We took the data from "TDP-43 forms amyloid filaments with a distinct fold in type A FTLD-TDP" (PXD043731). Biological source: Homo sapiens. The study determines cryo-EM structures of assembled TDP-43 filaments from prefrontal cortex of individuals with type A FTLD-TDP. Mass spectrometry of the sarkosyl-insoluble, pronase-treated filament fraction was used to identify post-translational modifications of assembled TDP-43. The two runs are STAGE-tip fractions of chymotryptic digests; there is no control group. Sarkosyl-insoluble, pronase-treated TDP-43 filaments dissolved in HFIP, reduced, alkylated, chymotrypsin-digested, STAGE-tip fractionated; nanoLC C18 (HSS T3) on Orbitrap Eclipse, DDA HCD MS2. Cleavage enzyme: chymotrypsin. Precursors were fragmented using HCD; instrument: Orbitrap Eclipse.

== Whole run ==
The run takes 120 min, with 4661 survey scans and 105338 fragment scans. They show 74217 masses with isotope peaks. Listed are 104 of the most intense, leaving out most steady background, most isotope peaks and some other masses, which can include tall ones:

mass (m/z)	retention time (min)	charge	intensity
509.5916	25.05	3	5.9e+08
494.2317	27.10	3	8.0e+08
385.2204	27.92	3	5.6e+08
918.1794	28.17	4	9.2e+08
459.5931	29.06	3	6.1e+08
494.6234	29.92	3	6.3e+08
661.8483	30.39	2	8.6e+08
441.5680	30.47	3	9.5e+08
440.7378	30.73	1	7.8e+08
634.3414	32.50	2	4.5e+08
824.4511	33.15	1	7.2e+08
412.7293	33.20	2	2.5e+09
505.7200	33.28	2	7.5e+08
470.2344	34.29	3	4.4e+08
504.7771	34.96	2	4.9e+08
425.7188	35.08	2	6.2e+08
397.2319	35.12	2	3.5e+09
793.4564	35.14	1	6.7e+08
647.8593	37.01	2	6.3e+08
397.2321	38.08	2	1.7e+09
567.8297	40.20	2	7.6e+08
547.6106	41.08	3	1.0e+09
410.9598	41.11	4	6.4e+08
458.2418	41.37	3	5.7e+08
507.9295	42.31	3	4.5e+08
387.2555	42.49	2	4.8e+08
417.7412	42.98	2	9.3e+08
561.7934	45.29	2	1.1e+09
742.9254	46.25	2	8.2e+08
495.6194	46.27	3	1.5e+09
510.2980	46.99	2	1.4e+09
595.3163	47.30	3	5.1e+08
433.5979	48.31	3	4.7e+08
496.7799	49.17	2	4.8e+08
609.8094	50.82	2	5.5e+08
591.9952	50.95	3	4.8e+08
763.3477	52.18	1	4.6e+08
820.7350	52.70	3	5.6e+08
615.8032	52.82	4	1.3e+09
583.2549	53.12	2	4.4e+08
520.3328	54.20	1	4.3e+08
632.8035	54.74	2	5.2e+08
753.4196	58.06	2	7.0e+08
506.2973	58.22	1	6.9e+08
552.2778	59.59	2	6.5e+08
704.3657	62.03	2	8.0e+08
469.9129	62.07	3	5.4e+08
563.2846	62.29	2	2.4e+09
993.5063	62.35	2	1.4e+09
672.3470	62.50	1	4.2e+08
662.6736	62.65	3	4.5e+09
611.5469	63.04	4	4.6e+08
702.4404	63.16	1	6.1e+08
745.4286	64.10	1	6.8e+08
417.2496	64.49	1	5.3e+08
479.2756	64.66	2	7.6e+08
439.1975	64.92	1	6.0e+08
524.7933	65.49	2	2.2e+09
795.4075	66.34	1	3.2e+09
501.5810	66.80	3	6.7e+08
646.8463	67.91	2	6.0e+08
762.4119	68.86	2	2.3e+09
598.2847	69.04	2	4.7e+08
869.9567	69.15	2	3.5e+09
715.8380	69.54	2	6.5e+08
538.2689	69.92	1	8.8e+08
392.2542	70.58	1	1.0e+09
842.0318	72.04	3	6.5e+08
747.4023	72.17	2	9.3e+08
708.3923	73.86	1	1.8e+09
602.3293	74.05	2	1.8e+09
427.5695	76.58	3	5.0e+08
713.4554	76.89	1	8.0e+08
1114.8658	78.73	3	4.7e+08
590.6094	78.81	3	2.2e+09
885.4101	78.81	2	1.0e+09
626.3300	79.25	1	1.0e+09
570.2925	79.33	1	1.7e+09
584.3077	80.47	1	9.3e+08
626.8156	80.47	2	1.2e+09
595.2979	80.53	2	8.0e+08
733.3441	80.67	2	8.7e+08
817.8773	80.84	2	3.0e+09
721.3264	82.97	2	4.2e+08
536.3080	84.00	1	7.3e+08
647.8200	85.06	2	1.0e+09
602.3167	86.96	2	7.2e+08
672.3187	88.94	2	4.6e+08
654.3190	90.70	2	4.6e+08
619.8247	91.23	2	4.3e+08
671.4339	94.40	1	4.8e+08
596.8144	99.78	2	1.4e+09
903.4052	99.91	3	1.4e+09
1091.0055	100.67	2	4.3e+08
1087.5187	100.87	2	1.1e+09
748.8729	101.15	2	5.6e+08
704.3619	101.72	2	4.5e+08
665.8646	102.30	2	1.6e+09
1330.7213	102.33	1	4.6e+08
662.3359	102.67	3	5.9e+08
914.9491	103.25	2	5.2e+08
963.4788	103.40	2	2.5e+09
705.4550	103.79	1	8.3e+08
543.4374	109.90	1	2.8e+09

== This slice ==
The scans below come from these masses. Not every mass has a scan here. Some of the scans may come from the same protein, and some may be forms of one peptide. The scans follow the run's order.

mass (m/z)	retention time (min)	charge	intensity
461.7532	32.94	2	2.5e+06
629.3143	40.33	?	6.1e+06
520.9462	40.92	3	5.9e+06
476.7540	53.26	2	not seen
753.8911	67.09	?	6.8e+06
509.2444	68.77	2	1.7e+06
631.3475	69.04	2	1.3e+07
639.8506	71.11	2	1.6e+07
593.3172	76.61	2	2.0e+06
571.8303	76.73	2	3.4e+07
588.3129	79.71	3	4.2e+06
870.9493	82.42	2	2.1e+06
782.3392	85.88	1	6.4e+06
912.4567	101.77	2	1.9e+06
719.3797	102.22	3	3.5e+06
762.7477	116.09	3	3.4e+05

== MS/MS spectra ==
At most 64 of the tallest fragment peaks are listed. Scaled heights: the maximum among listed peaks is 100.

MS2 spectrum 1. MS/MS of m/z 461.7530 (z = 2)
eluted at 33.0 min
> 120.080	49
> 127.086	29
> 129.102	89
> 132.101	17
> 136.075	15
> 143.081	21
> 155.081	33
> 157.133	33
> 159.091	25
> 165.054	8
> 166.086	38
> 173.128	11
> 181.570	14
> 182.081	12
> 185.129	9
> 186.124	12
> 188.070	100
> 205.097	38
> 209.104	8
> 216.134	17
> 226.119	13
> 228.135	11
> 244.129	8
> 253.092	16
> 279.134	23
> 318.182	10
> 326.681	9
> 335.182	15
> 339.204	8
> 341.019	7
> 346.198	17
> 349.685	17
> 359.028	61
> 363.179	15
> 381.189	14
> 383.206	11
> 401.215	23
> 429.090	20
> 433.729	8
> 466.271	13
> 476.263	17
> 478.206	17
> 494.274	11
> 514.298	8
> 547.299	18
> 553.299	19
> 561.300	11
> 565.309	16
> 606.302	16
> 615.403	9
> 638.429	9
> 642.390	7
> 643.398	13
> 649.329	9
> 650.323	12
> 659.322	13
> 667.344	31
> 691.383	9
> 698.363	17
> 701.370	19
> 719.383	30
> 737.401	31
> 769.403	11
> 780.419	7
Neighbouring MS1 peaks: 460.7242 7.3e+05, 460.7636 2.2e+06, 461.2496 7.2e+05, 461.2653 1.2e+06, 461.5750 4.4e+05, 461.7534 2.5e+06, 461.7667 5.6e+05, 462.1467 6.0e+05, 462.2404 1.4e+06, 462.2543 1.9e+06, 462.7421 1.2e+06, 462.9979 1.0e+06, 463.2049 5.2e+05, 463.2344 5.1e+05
Matches:
  AALNSKATF (prob. 99%)
Source protein: Ras GTPase-activating-like protein IQGAP1 (IQGAP1, P46940)
Identified fragments: y1 (166.086), y4 (466.271), y5 (553.299), y6 (667.344), y7 (780.419), b2 (143.081), y6-18 (649.329), y6-17 (650.323), immonium F (120.080)

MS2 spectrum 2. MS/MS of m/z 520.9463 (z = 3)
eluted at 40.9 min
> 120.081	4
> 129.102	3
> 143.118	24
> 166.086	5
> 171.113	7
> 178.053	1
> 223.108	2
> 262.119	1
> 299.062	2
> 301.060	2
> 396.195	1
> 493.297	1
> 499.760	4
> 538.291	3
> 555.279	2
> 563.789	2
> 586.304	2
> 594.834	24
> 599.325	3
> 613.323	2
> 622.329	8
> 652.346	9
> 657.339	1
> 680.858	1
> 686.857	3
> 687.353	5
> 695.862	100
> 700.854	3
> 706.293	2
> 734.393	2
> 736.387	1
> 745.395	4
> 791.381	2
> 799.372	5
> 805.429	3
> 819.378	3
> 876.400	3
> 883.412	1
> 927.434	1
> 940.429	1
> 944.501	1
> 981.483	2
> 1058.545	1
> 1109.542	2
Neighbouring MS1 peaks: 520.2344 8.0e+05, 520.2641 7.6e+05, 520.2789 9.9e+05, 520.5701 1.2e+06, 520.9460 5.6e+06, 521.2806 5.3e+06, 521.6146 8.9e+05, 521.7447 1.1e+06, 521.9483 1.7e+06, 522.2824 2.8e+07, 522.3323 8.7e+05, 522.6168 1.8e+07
Matches:
  AVSDLNRAGQRQVF (prob. 99%)
Source protein: Pyruvate carboxylase, mitochondrial (PC, P11498)
Identified fragments: y1 (166.086), y6 (734.393), y7 (805.429), y9^2 (538.291), y10^2 (594.834), y11^2 (652.346), y12^2 (695.862), y13^2 (745.395), b2 (171.113), y8-17 (944.501), y9-17 (1058.545), y12-18^2 (686.857), y12-17^2 (687.353), y13-18^2 (736.387), a2 (143.118), immonium F (120.081)

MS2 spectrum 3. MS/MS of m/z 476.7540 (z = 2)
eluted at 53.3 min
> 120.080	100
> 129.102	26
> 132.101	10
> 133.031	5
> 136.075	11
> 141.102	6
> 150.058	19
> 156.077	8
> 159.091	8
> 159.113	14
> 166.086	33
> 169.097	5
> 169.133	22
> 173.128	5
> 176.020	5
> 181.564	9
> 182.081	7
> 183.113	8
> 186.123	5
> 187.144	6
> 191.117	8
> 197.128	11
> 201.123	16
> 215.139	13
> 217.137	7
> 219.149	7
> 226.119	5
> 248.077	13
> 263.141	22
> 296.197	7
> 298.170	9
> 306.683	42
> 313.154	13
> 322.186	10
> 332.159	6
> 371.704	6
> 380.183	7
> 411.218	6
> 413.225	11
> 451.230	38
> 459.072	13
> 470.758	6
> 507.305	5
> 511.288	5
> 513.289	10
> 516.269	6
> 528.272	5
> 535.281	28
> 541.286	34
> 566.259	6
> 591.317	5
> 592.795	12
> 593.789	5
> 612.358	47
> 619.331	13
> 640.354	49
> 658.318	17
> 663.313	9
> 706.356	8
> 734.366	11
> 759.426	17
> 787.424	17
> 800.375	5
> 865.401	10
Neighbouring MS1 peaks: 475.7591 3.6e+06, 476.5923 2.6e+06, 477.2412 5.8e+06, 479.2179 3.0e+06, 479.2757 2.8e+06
Matches:
  AGQRQVFF (prob. 98%)
Source protein: Pyruvate carboxylase, mitochondrial (PC, P11498)
Identified fragments: y1 (166.086), y2 (313.154), b4 (413.225), b5 (541.286), b6 (640.354), b7 (787.424), a5 (513.289), a6 (612.358), a7 (759.426), immonium F (120.080)

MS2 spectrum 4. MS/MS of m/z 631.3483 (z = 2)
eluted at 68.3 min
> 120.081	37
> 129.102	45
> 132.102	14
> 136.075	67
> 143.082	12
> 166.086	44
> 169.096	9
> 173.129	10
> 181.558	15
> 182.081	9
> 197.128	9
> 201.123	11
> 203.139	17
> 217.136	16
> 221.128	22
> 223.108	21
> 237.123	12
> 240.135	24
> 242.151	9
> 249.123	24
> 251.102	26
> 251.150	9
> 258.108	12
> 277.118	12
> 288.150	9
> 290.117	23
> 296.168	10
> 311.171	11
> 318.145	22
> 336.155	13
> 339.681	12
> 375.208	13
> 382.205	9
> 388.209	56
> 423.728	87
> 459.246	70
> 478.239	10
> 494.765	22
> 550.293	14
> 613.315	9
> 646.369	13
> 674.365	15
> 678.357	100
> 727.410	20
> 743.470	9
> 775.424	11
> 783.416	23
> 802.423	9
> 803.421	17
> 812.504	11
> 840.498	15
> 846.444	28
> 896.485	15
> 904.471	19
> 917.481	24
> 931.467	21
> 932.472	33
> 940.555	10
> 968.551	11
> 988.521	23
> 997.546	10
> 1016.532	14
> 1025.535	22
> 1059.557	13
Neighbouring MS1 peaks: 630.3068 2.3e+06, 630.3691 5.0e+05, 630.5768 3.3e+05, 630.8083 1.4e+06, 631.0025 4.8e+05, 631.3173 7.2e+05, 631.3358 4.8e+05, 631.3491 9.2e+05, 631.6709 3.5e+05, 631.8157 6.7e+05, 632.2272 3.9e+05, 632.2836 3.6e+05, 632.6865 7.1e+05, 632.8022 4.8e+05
Matches:
  HLELGQPAAAAAL (prob. 99%)
Source protein: 40-kDa huntingtin-associated protein (F8A1, P23610)
Identified fragments: y1 (132.102), y2 (203.139), b2 (251.150), b5 (550.293), b6 (678.357), b6^2 (339.681), b7^2 (388.209), b8 (846.444), b8^2 (423.728), b9 (917.481), b9^2 (459.246), b10 (988.521), b10^2 (494.765), b11 (1059.557), internal-PAA (240.135), internal-PAAA (311.171), internal-PAAAA (382.205)

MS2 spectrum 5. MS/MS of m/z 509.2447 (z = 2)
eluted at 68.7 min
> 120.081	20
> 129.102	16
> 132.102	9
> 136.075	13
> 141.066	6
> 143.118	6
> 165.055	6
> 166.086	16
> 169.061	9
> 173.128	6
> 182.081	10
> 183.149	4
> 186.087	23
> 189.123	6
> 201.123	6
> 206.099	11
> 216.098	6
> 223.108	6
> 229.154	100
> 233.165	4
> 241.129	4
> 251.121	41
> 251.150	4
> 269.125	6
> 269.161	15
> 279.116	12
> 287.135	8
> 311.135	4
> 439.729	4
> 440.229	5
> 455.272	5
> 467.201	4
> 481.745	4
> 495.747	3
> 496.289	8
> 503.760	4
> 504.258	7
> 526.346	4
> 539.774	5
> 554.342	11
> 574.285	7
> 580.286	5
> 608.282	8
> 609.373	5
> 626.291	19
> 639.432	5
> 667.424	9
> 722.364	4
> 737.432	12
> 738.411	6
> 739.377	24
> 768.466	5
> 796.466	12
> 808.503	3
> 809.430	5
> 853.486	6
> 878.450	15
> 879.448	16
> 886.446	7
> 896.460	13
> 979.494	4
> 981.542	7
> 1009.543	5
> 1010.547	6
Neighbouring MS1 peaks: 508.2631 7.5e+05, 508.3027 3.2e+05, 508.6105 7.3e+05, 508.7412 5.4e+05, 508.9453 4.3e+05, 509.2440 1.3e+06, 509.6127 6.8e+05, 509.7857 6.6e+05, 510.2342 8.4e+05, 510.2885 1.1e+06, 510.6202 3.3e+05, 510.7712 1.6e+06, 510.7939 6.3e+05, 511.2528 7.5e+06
Matches:
  MFLGDNAHL (prob. 99%)
Source protein: Ras GTPase-activating-like protein IQGAP1 (IQGAP1, P46940)
Identified fragments: y1 (132.102), y2 (269.161), y6 (626.291), y7 (739.377), y8 (886.446), b2 (279.116), y2-18 (251.150), y6-18 (608.282), a2 (251.121), immonium F (120.081)

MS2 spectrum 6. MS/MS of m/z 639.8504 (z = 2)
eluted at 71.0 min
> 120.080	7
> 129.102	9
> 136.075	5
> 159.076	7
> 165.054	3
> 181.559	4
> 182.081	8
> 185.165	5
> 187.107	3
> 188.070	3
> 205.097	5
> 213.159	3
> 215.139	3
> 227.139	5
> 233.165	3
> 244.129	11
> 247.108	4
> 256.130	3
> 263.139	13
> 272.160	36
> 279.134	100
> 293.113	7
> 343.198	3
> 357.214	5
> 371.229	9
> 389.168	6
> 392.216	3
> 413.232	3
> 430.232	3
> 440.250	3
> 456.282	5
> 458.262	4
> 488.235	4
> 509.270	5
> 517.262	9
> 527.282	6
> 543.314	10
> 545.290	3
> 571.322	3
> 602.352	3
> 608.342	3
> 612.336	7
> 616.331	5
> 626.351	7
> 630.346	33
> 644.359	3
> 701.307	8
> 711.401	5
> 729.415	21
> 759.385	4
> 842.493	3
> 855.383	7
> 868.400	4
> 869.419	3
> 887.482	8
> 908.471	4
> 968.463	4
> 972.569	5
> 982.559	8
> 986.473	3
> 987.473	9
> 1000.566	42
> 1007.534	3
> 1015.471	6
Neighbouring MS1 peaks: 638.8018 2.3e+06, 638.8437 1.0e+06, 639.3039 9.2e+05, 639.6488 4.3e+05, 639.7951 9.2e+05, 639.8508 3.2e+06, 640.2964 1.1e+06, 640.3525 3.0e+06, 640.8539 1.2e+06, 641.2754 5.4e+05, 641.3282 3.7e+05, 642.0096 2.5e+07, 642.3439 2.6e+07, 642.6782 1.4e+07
Matches:
  SAIVSSVDKIPY (prob. 99%)
Source protein: Ras GTPase-activating-like protein IQGAP1 (IQGAP1, P46940)
Identified fragments: y1 (182.081), y2 (279.134), y3 (392.216), y8 (908.471), y9 (1007.534), b2 (159.076), b3 (272.160), b4 (371.229), b5 (458.262), b6 (545.290), b7 (644.359), b8 (759.385), b9 (887.482), b10 (1000.566), b5-18 (440.250), b6-18 (527.282), b7-18 (626.351), b10-18 (982.559), a10 (972.569), internal-IV-28 (185.165), internal-VS (187.107), internal-IV (213.159), internal-DK (244.129), internal-VDK (343.198), internal-DKI (357.214), internal-SSVD (389.168), internal-SVDK (430.232), internal-VDKI (456.282), immonium Y (136.075)

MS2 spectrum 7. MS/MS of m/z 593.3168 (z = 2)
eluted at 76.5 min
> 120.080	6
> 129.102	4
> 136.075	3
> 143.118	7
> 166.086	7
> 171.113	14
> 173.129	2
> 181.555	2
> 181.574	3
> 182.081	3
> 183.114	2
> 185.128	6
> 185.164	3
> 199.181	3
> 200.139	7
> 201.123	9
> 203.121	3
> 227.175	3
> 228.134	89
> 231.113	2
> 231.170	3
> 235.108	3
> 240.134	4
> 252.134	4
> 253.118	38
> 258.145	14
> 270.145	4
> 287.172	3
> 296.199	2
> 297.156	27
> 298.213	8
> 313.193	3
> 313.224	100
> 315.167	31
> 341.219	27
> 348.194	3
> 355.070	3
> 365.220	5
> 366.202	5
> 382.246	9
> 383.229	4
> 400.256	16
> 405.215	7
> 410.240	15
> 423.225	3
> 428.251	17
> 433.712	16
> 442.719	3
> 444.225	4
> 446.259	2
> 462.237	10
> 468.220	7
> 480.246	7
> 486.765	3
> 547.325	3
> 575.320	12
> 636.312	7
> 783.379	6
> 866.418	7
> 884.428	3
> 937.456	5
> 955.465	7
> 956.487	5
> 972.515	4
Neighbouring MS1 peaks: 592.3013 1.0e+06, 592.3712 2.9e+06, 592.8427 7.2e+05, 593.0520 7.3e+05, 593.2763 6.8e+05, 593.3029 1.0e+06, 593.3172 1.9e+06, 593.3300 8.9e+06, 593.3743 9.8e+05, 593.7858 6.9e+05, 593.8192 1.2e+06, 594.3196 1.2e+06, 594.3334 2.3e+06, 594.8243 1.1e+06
Matches:
  SAHATPAFTAVL (prob. 90%)
Source protein: Collagen alpha-2(VIII) chain (COL8A2, P25067)
Identified fragments: y2 (231.170), b5 (468.220), b7 (636.312), b8 (783.379), b9 (884.428), b9^2 (442.719), b10 (955.465), b9-18 (866.418), b9-18^2 (433.712), b10-18 (937.456), immonium F (120.080)

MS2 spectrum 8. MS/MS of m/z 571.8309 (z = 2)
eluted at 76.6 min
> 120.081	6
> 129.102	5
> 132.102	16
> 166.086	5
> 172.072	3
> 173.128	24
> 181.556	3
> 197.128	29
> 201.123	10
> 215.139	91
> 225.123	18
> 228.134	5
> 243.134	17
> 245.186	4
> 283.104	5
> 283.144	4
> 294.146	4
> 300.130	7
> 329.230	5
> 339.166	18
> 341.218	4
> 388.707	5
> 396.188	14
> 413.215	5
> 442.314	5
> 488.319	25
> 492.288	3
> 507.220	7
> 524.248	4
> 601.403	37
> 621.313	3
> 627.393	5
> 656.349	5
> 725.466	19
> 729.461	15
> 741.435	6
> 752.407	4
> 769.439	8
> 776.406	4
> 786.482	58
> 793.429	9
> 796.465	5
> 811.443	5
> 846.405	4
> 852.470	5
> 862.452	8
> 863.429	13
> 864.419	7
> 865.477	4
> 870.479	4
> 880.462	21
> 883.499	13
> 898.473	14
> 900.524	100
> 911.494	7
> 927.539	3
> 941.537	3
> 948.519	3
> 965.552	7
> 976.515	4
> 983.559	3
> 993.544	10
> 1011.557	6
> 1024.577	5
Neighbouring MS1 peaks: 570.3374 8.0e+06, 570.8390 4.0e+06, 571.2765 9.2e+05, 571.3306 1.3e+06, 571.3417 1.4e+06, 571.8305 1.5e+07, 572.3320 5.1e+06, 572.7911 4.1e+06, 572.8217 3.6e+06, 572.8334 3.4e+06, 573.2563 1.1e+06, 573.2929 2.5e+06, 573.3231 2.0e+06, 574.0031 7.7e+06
Matches:
  ELNGQLRSIL (prob. 99%)
Source protein: Pyruvate carboxylase, mitochondrial (PC, P11498)
Identified fragments: y1 (132.102), y2 (245.186), y4 (488.319), y5 (601.403), y6 (729.461), y7 (786.482), y8 (900.524), b2 (243.134), b7 (811.443), b8 (898.473), b9 (1011.557), y8-17 (883.499), b2-18 (225.123), b3-18 (339.166), b4-18 (396.188), b5-18 (524.248), b7-18 (793.429), b8-18 (880.462), b9-18 (993.544), a2 (215.139), a8 (870.479), a9 (983.559), internal-NG (172.072), internal-SI-28 (173.128), internal-SI (201.123), internal-LN (228.134), internal-NGQ (300.130), internal-LNGQ (413.215)

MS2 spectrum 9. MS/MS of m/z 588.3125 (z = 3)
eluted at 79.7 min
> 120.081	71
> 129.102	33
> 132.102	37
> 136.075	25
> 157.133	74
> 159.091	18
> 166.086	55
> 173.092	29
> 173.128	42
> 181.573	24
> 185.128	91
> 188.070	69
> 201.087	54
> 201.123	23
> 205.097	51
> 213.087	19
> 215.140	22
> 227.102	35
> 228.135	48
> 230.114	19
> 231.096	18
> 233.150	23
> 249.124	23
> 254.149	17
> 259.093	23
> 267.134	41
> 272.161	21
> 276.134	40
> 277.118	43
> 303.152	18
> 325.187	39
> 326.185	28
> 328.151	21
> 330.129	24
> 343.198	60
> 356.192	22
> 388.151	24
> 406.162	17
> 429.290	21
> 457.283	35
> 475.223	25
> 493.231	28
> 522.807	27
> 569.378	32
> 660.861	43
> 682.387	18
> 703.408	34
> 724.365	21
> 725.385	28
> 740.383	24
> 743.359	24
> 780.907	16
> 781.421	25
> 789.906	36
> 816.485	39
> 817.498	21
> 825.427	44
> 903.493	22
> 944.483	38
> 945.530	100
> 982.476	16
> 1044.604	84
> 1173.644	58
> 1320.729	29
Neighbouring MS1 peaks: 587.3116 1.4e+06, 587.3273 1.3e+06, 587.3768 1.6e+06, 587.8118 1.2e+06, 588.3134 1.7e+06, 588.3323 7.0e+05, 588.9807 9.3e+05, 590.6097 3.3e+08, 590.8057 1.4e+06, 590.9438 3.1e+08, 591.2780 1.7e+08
Matches:
  IAEEFEVELERGKTL (prob. 99%)
Source protein: Pyruvate carboxylase, mitochondrial (PC, P11498)
Identified fragments: y1 (132.102), y2 (233.150), y6 (703.408), y7 (816.485), y8 (945.530), y9 (1044.604), y9^2 (522.807), y10 (1173.644), y11 (1320.729), y11^2 (660.861), y12^2 (725.385), y13^2 (789.906), y14^2 (825.427), b2 (185.128), y2-18 (215.140), y4-17^2 (201.123), y6-18^2 (343.198), y13-18^2 (780.907), a2 (157.133), internal-AE-28 (173.092), internal-AE (201.087), internal-EE-28 (231.096), internal-EF-28 (249.124), internal-EE (259.093), internal-EF (277.118), internal-AEE (330.129), internal-EEF-18 (388.151), internal-EEF (406.162), immonium F (120.081)

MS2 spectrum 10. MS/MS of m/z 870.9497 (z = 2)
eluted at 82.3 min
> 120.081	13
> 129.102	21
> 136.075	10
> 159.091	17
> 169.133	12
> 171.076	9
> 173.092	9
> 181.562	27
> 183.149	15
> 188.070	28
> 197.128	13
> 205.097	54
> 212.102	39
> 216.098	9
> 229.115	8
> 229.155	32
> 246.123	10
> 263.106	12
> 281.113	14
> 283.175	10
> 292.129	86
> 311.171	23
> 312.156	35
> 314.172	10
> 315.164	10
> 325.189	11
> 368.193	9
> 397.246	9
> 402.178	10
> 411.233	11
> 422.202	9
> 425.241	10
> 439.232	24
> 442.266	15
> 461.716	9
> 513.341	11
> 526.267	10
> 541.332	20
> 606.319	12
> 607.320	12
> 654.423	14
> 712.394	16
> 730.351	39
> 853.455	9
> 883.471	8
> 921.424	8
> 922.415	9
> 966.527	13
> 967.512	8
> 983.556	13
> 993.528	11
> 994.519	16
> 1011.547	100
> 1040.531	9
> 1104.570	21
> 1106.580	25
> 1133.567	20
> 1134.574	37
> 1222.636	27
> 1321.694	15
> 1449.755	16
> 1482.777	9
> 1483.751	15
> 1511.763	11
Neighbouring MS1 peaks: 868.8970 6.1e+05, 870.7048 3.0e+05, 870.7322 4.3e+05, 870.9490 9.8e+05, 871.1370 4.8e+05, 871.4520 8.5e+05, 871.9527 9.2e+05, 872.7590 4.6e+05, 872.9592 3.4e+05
Matches:
  KVDVVLNDGAPNVGASW (prob. 99%)
Source protein: pre-rRNA 2'-O-ribose RNA methyltransferase FTSJ3 (FTSJ3, Q8IY81)
Identified fragments: y1 (205.097), y2 (292.129), y7 (730.351), b4 (442.266), b5 (541.332), b6 (654.423), b8 (883.471), b10 (1011.547), b12 (1222.636), b13 (1321.694), b15 (1449.755), y4-18 (402.178), b3-18 (325.189), b4-17 (425.241), b10-18 (993.528), b10-17 (994.519), a5 (513.341), a10 (983.556), internal-GAS (216.098), internal-PNV (311.171), internal-VDV (314.172), internal-VGAS (315.164), internal-PNVG (368.193), internal-PNVGA (439.232), immonium W (159.091)

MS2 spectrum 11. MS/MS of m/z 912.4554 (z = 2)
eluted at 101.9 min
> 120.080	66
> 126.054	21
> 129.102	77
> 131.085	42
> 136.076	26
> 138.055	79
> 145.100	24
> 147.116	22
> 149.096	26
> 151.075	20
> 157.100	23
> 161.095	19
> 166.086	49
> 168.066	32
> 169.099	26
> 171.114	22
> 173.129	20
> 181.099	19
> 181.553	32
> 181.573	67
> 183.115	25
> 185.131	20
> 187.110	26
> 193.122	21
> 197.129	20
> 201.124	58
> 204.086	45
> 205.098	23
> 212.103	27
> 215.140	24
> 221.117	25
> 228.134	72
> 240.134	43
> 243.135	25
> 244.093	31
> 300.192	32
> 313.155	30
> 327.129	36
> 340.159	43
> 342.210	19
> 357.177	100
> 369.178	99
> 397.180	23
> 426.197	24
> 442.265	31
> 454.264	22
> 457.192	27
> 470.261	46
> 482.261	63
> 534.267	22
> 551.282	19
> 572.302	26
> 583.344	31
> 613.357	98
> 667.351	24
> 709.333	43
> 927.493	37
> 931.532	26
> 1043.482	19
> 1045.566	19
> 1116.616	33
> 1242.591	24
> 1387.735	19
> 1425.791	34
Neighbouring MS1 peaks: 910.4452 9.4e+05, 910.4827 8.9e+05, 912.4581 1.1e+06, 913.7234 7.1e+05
Matches:
  KNVIFEISPTEEVGDF (prob. 90%)
Source protein: Ras GTPase-activating-like protein IQGAP1 (IQGAP1, P46940)
Identified fragments: y1 (166.086), b3 (342.210), b8 (931.532), b12 (1387.735), immonium F (120.080)

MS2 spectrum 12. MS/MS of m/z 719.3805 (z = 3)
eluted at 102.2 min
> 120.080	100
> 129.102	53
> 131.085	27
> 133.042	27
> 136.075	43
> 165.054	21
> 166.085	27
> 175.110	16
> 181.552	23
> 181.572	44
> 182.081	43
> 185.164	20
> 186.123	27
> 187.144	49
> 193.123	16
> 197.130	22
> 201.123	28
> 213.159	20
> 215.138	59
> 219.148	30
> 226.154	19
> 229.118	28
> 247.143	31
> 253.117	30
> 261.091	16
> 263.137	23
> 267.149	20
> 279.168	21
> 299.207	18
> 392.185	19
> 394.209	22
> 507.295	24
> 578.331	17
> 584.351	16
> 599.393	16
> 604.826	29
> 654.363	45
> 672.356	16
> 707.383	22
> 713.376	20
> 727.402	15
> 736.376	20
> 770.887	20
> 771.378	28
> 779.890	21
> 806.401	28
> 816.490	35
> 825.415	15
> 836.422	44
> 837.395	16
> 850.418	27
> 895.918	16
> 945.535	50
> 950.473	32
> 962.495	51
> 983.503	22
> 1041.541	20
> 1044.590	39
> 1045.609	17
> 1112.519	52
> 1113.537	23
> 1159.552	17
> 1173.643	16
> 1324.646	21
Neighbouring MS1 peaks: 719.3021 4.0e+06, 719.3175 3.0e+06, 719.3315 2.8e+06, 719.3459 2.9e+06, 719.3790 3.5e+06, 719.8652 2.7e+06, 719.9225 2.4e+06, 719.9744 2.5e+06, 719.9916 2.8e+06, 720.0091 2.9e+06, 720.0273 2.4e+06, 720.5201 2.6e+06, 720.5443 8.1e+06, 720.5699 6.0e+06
Relative to scan 9, this peptide measures about 393.20 Da heavier. Recurring here: that scan's y7, y8, y9, y10 and y14^2. Shifted by that mass: scan 9's b2 to 578.331 (b6 here).
Matches:
  [Gln->pyro-Glu]-QGPKIAEEFEVELERGKTL (prob. 99%)
Source protein: Pyruvate carboxylase, mitochondrial (PC, P11498)
Identified fragments: y7 (816.490), y8 (945.535), y9 (1044.590), y10 (1173.643), y14^2 (825.415), b4 (394.209), b5 (507.295), b6 (578.331), b7 (707.383), b8 (836.422), b9 (983.503), b10 (1112.519), b17^2 (962.495), y2-18 (215.138), y4-17^2 (201.123), y5-17^2 (279.168), precursor-18^3 (713.376), immonium F (120.080)

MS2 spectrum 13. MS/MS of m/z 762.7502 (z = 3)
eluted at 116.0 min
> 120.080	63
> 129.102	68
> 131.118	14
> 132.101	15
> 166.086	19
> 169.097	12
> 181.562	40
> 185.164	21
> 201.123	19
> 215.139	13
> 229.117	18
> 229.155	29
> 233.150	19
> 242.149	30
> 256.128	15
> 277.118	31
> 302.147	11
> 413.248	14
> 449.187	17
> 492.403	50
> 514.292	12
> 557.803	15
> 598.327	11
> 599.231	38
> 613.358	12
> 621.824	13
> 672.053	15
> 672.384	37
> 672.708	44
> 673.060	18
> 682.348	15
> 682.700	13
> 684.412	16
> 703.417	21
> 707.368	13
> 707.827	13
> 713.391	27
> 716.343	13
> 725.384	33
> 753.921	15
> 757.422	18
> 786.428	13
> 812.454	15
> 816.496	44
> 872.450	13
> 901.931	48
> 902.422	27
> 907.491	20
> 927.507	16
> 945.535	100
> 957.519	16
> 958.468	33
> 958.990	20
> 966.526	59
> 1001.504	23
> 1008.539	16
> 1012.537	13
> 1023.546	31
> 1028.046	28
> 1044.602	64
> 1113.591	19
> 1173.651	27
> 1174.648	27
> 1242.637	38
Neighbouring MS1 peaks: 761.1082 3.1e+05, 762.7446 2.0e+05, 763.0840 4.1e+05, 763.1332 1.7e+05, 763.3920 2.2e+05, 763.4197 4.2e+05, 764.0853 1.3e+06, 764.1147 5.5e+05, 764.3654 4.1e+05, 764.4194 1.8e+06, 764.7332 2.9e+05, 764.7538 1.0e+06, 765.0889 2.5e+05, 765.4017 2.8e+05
Relative to scan 9, the neutral mass is about 523.31 Da heavier. Shared peaks include scan 9's y1, y2, y6, y7, y8, y9, y10 and y12^2.
Matches:
  LQGPKIAEEFEVELERGKTL (prob. 99%)
Source protein: Pyruvate carboxylase, mitochondrial (PC, P11498)
Identified fragments: y1 (132.101), y2 (233.150), y6 (703.417), y7 (816.496), y8 (945.535), y9 (1044.602), y10 (1173.651), y12^2 (725.384), b2 (242.149), b9 (966.526), b10 (1113.591), b11 (1242.637), b11^2 (621.824), y2-18 (215.139), y4-17^2 (201.123), y9-17^2 (514.292), immonium F (120.080), y10 iso1 (1174.648)

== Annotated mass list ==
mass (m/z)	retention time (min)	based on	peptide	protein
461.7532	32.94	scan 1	AALNSKATF	IQGAP1
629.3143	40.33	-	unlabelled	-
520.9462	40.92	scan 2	AVSDLNRAGQRQVF	PC
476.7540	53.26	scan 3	AGQRQVFF	PC
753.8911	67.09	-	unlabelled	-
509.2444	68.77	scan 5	MFLGDNAHL	IQGAP1
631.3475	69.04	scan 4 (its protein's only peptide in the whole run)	HLELGQPAAAAAL	F8A1 (rests on one peptide)
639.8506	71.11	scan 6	SAIVSSVDKIPY	IQGAP1
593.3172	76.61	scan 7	SAHATPAFTAVL	COL8A2
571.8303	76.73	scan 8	ELNGQLRSIL	PC
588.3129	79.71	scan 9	IAEEFEVELERGKTL	PC
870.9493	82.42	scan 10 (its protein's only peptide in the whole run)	KVDVVLNDGAPNVGASW	FTSJ3 (rests on one peptide)
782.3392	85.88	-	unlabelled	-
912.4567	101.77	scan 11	KNVIFEISPTEEVGDF	IQGAP1
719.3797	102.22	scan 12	[Gln->pyro-Glu]-QGPKIAEEFEVELERGKTL	PC
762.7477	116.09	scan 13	LQGPKIAEEFEVELERGKTL	PC

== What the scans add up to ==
- Scans 1, 5, 6 and 11: 4 peptides of Ras GTPase-activating-like protein IQGAP1 (IQGAP1, P46940). These scans cover residues 1147-1158, 1240-1248, 1511-1519 and 1586-1601 of its 1657 residues.
- Scans 2, 3, 8, 9, 12 and 13: 6 peptides of Pyruvate carboxylase, mitochondrial (PC, P11498). These scans cover residues 1039-1058 and 1064-1088 of its 1178 residues.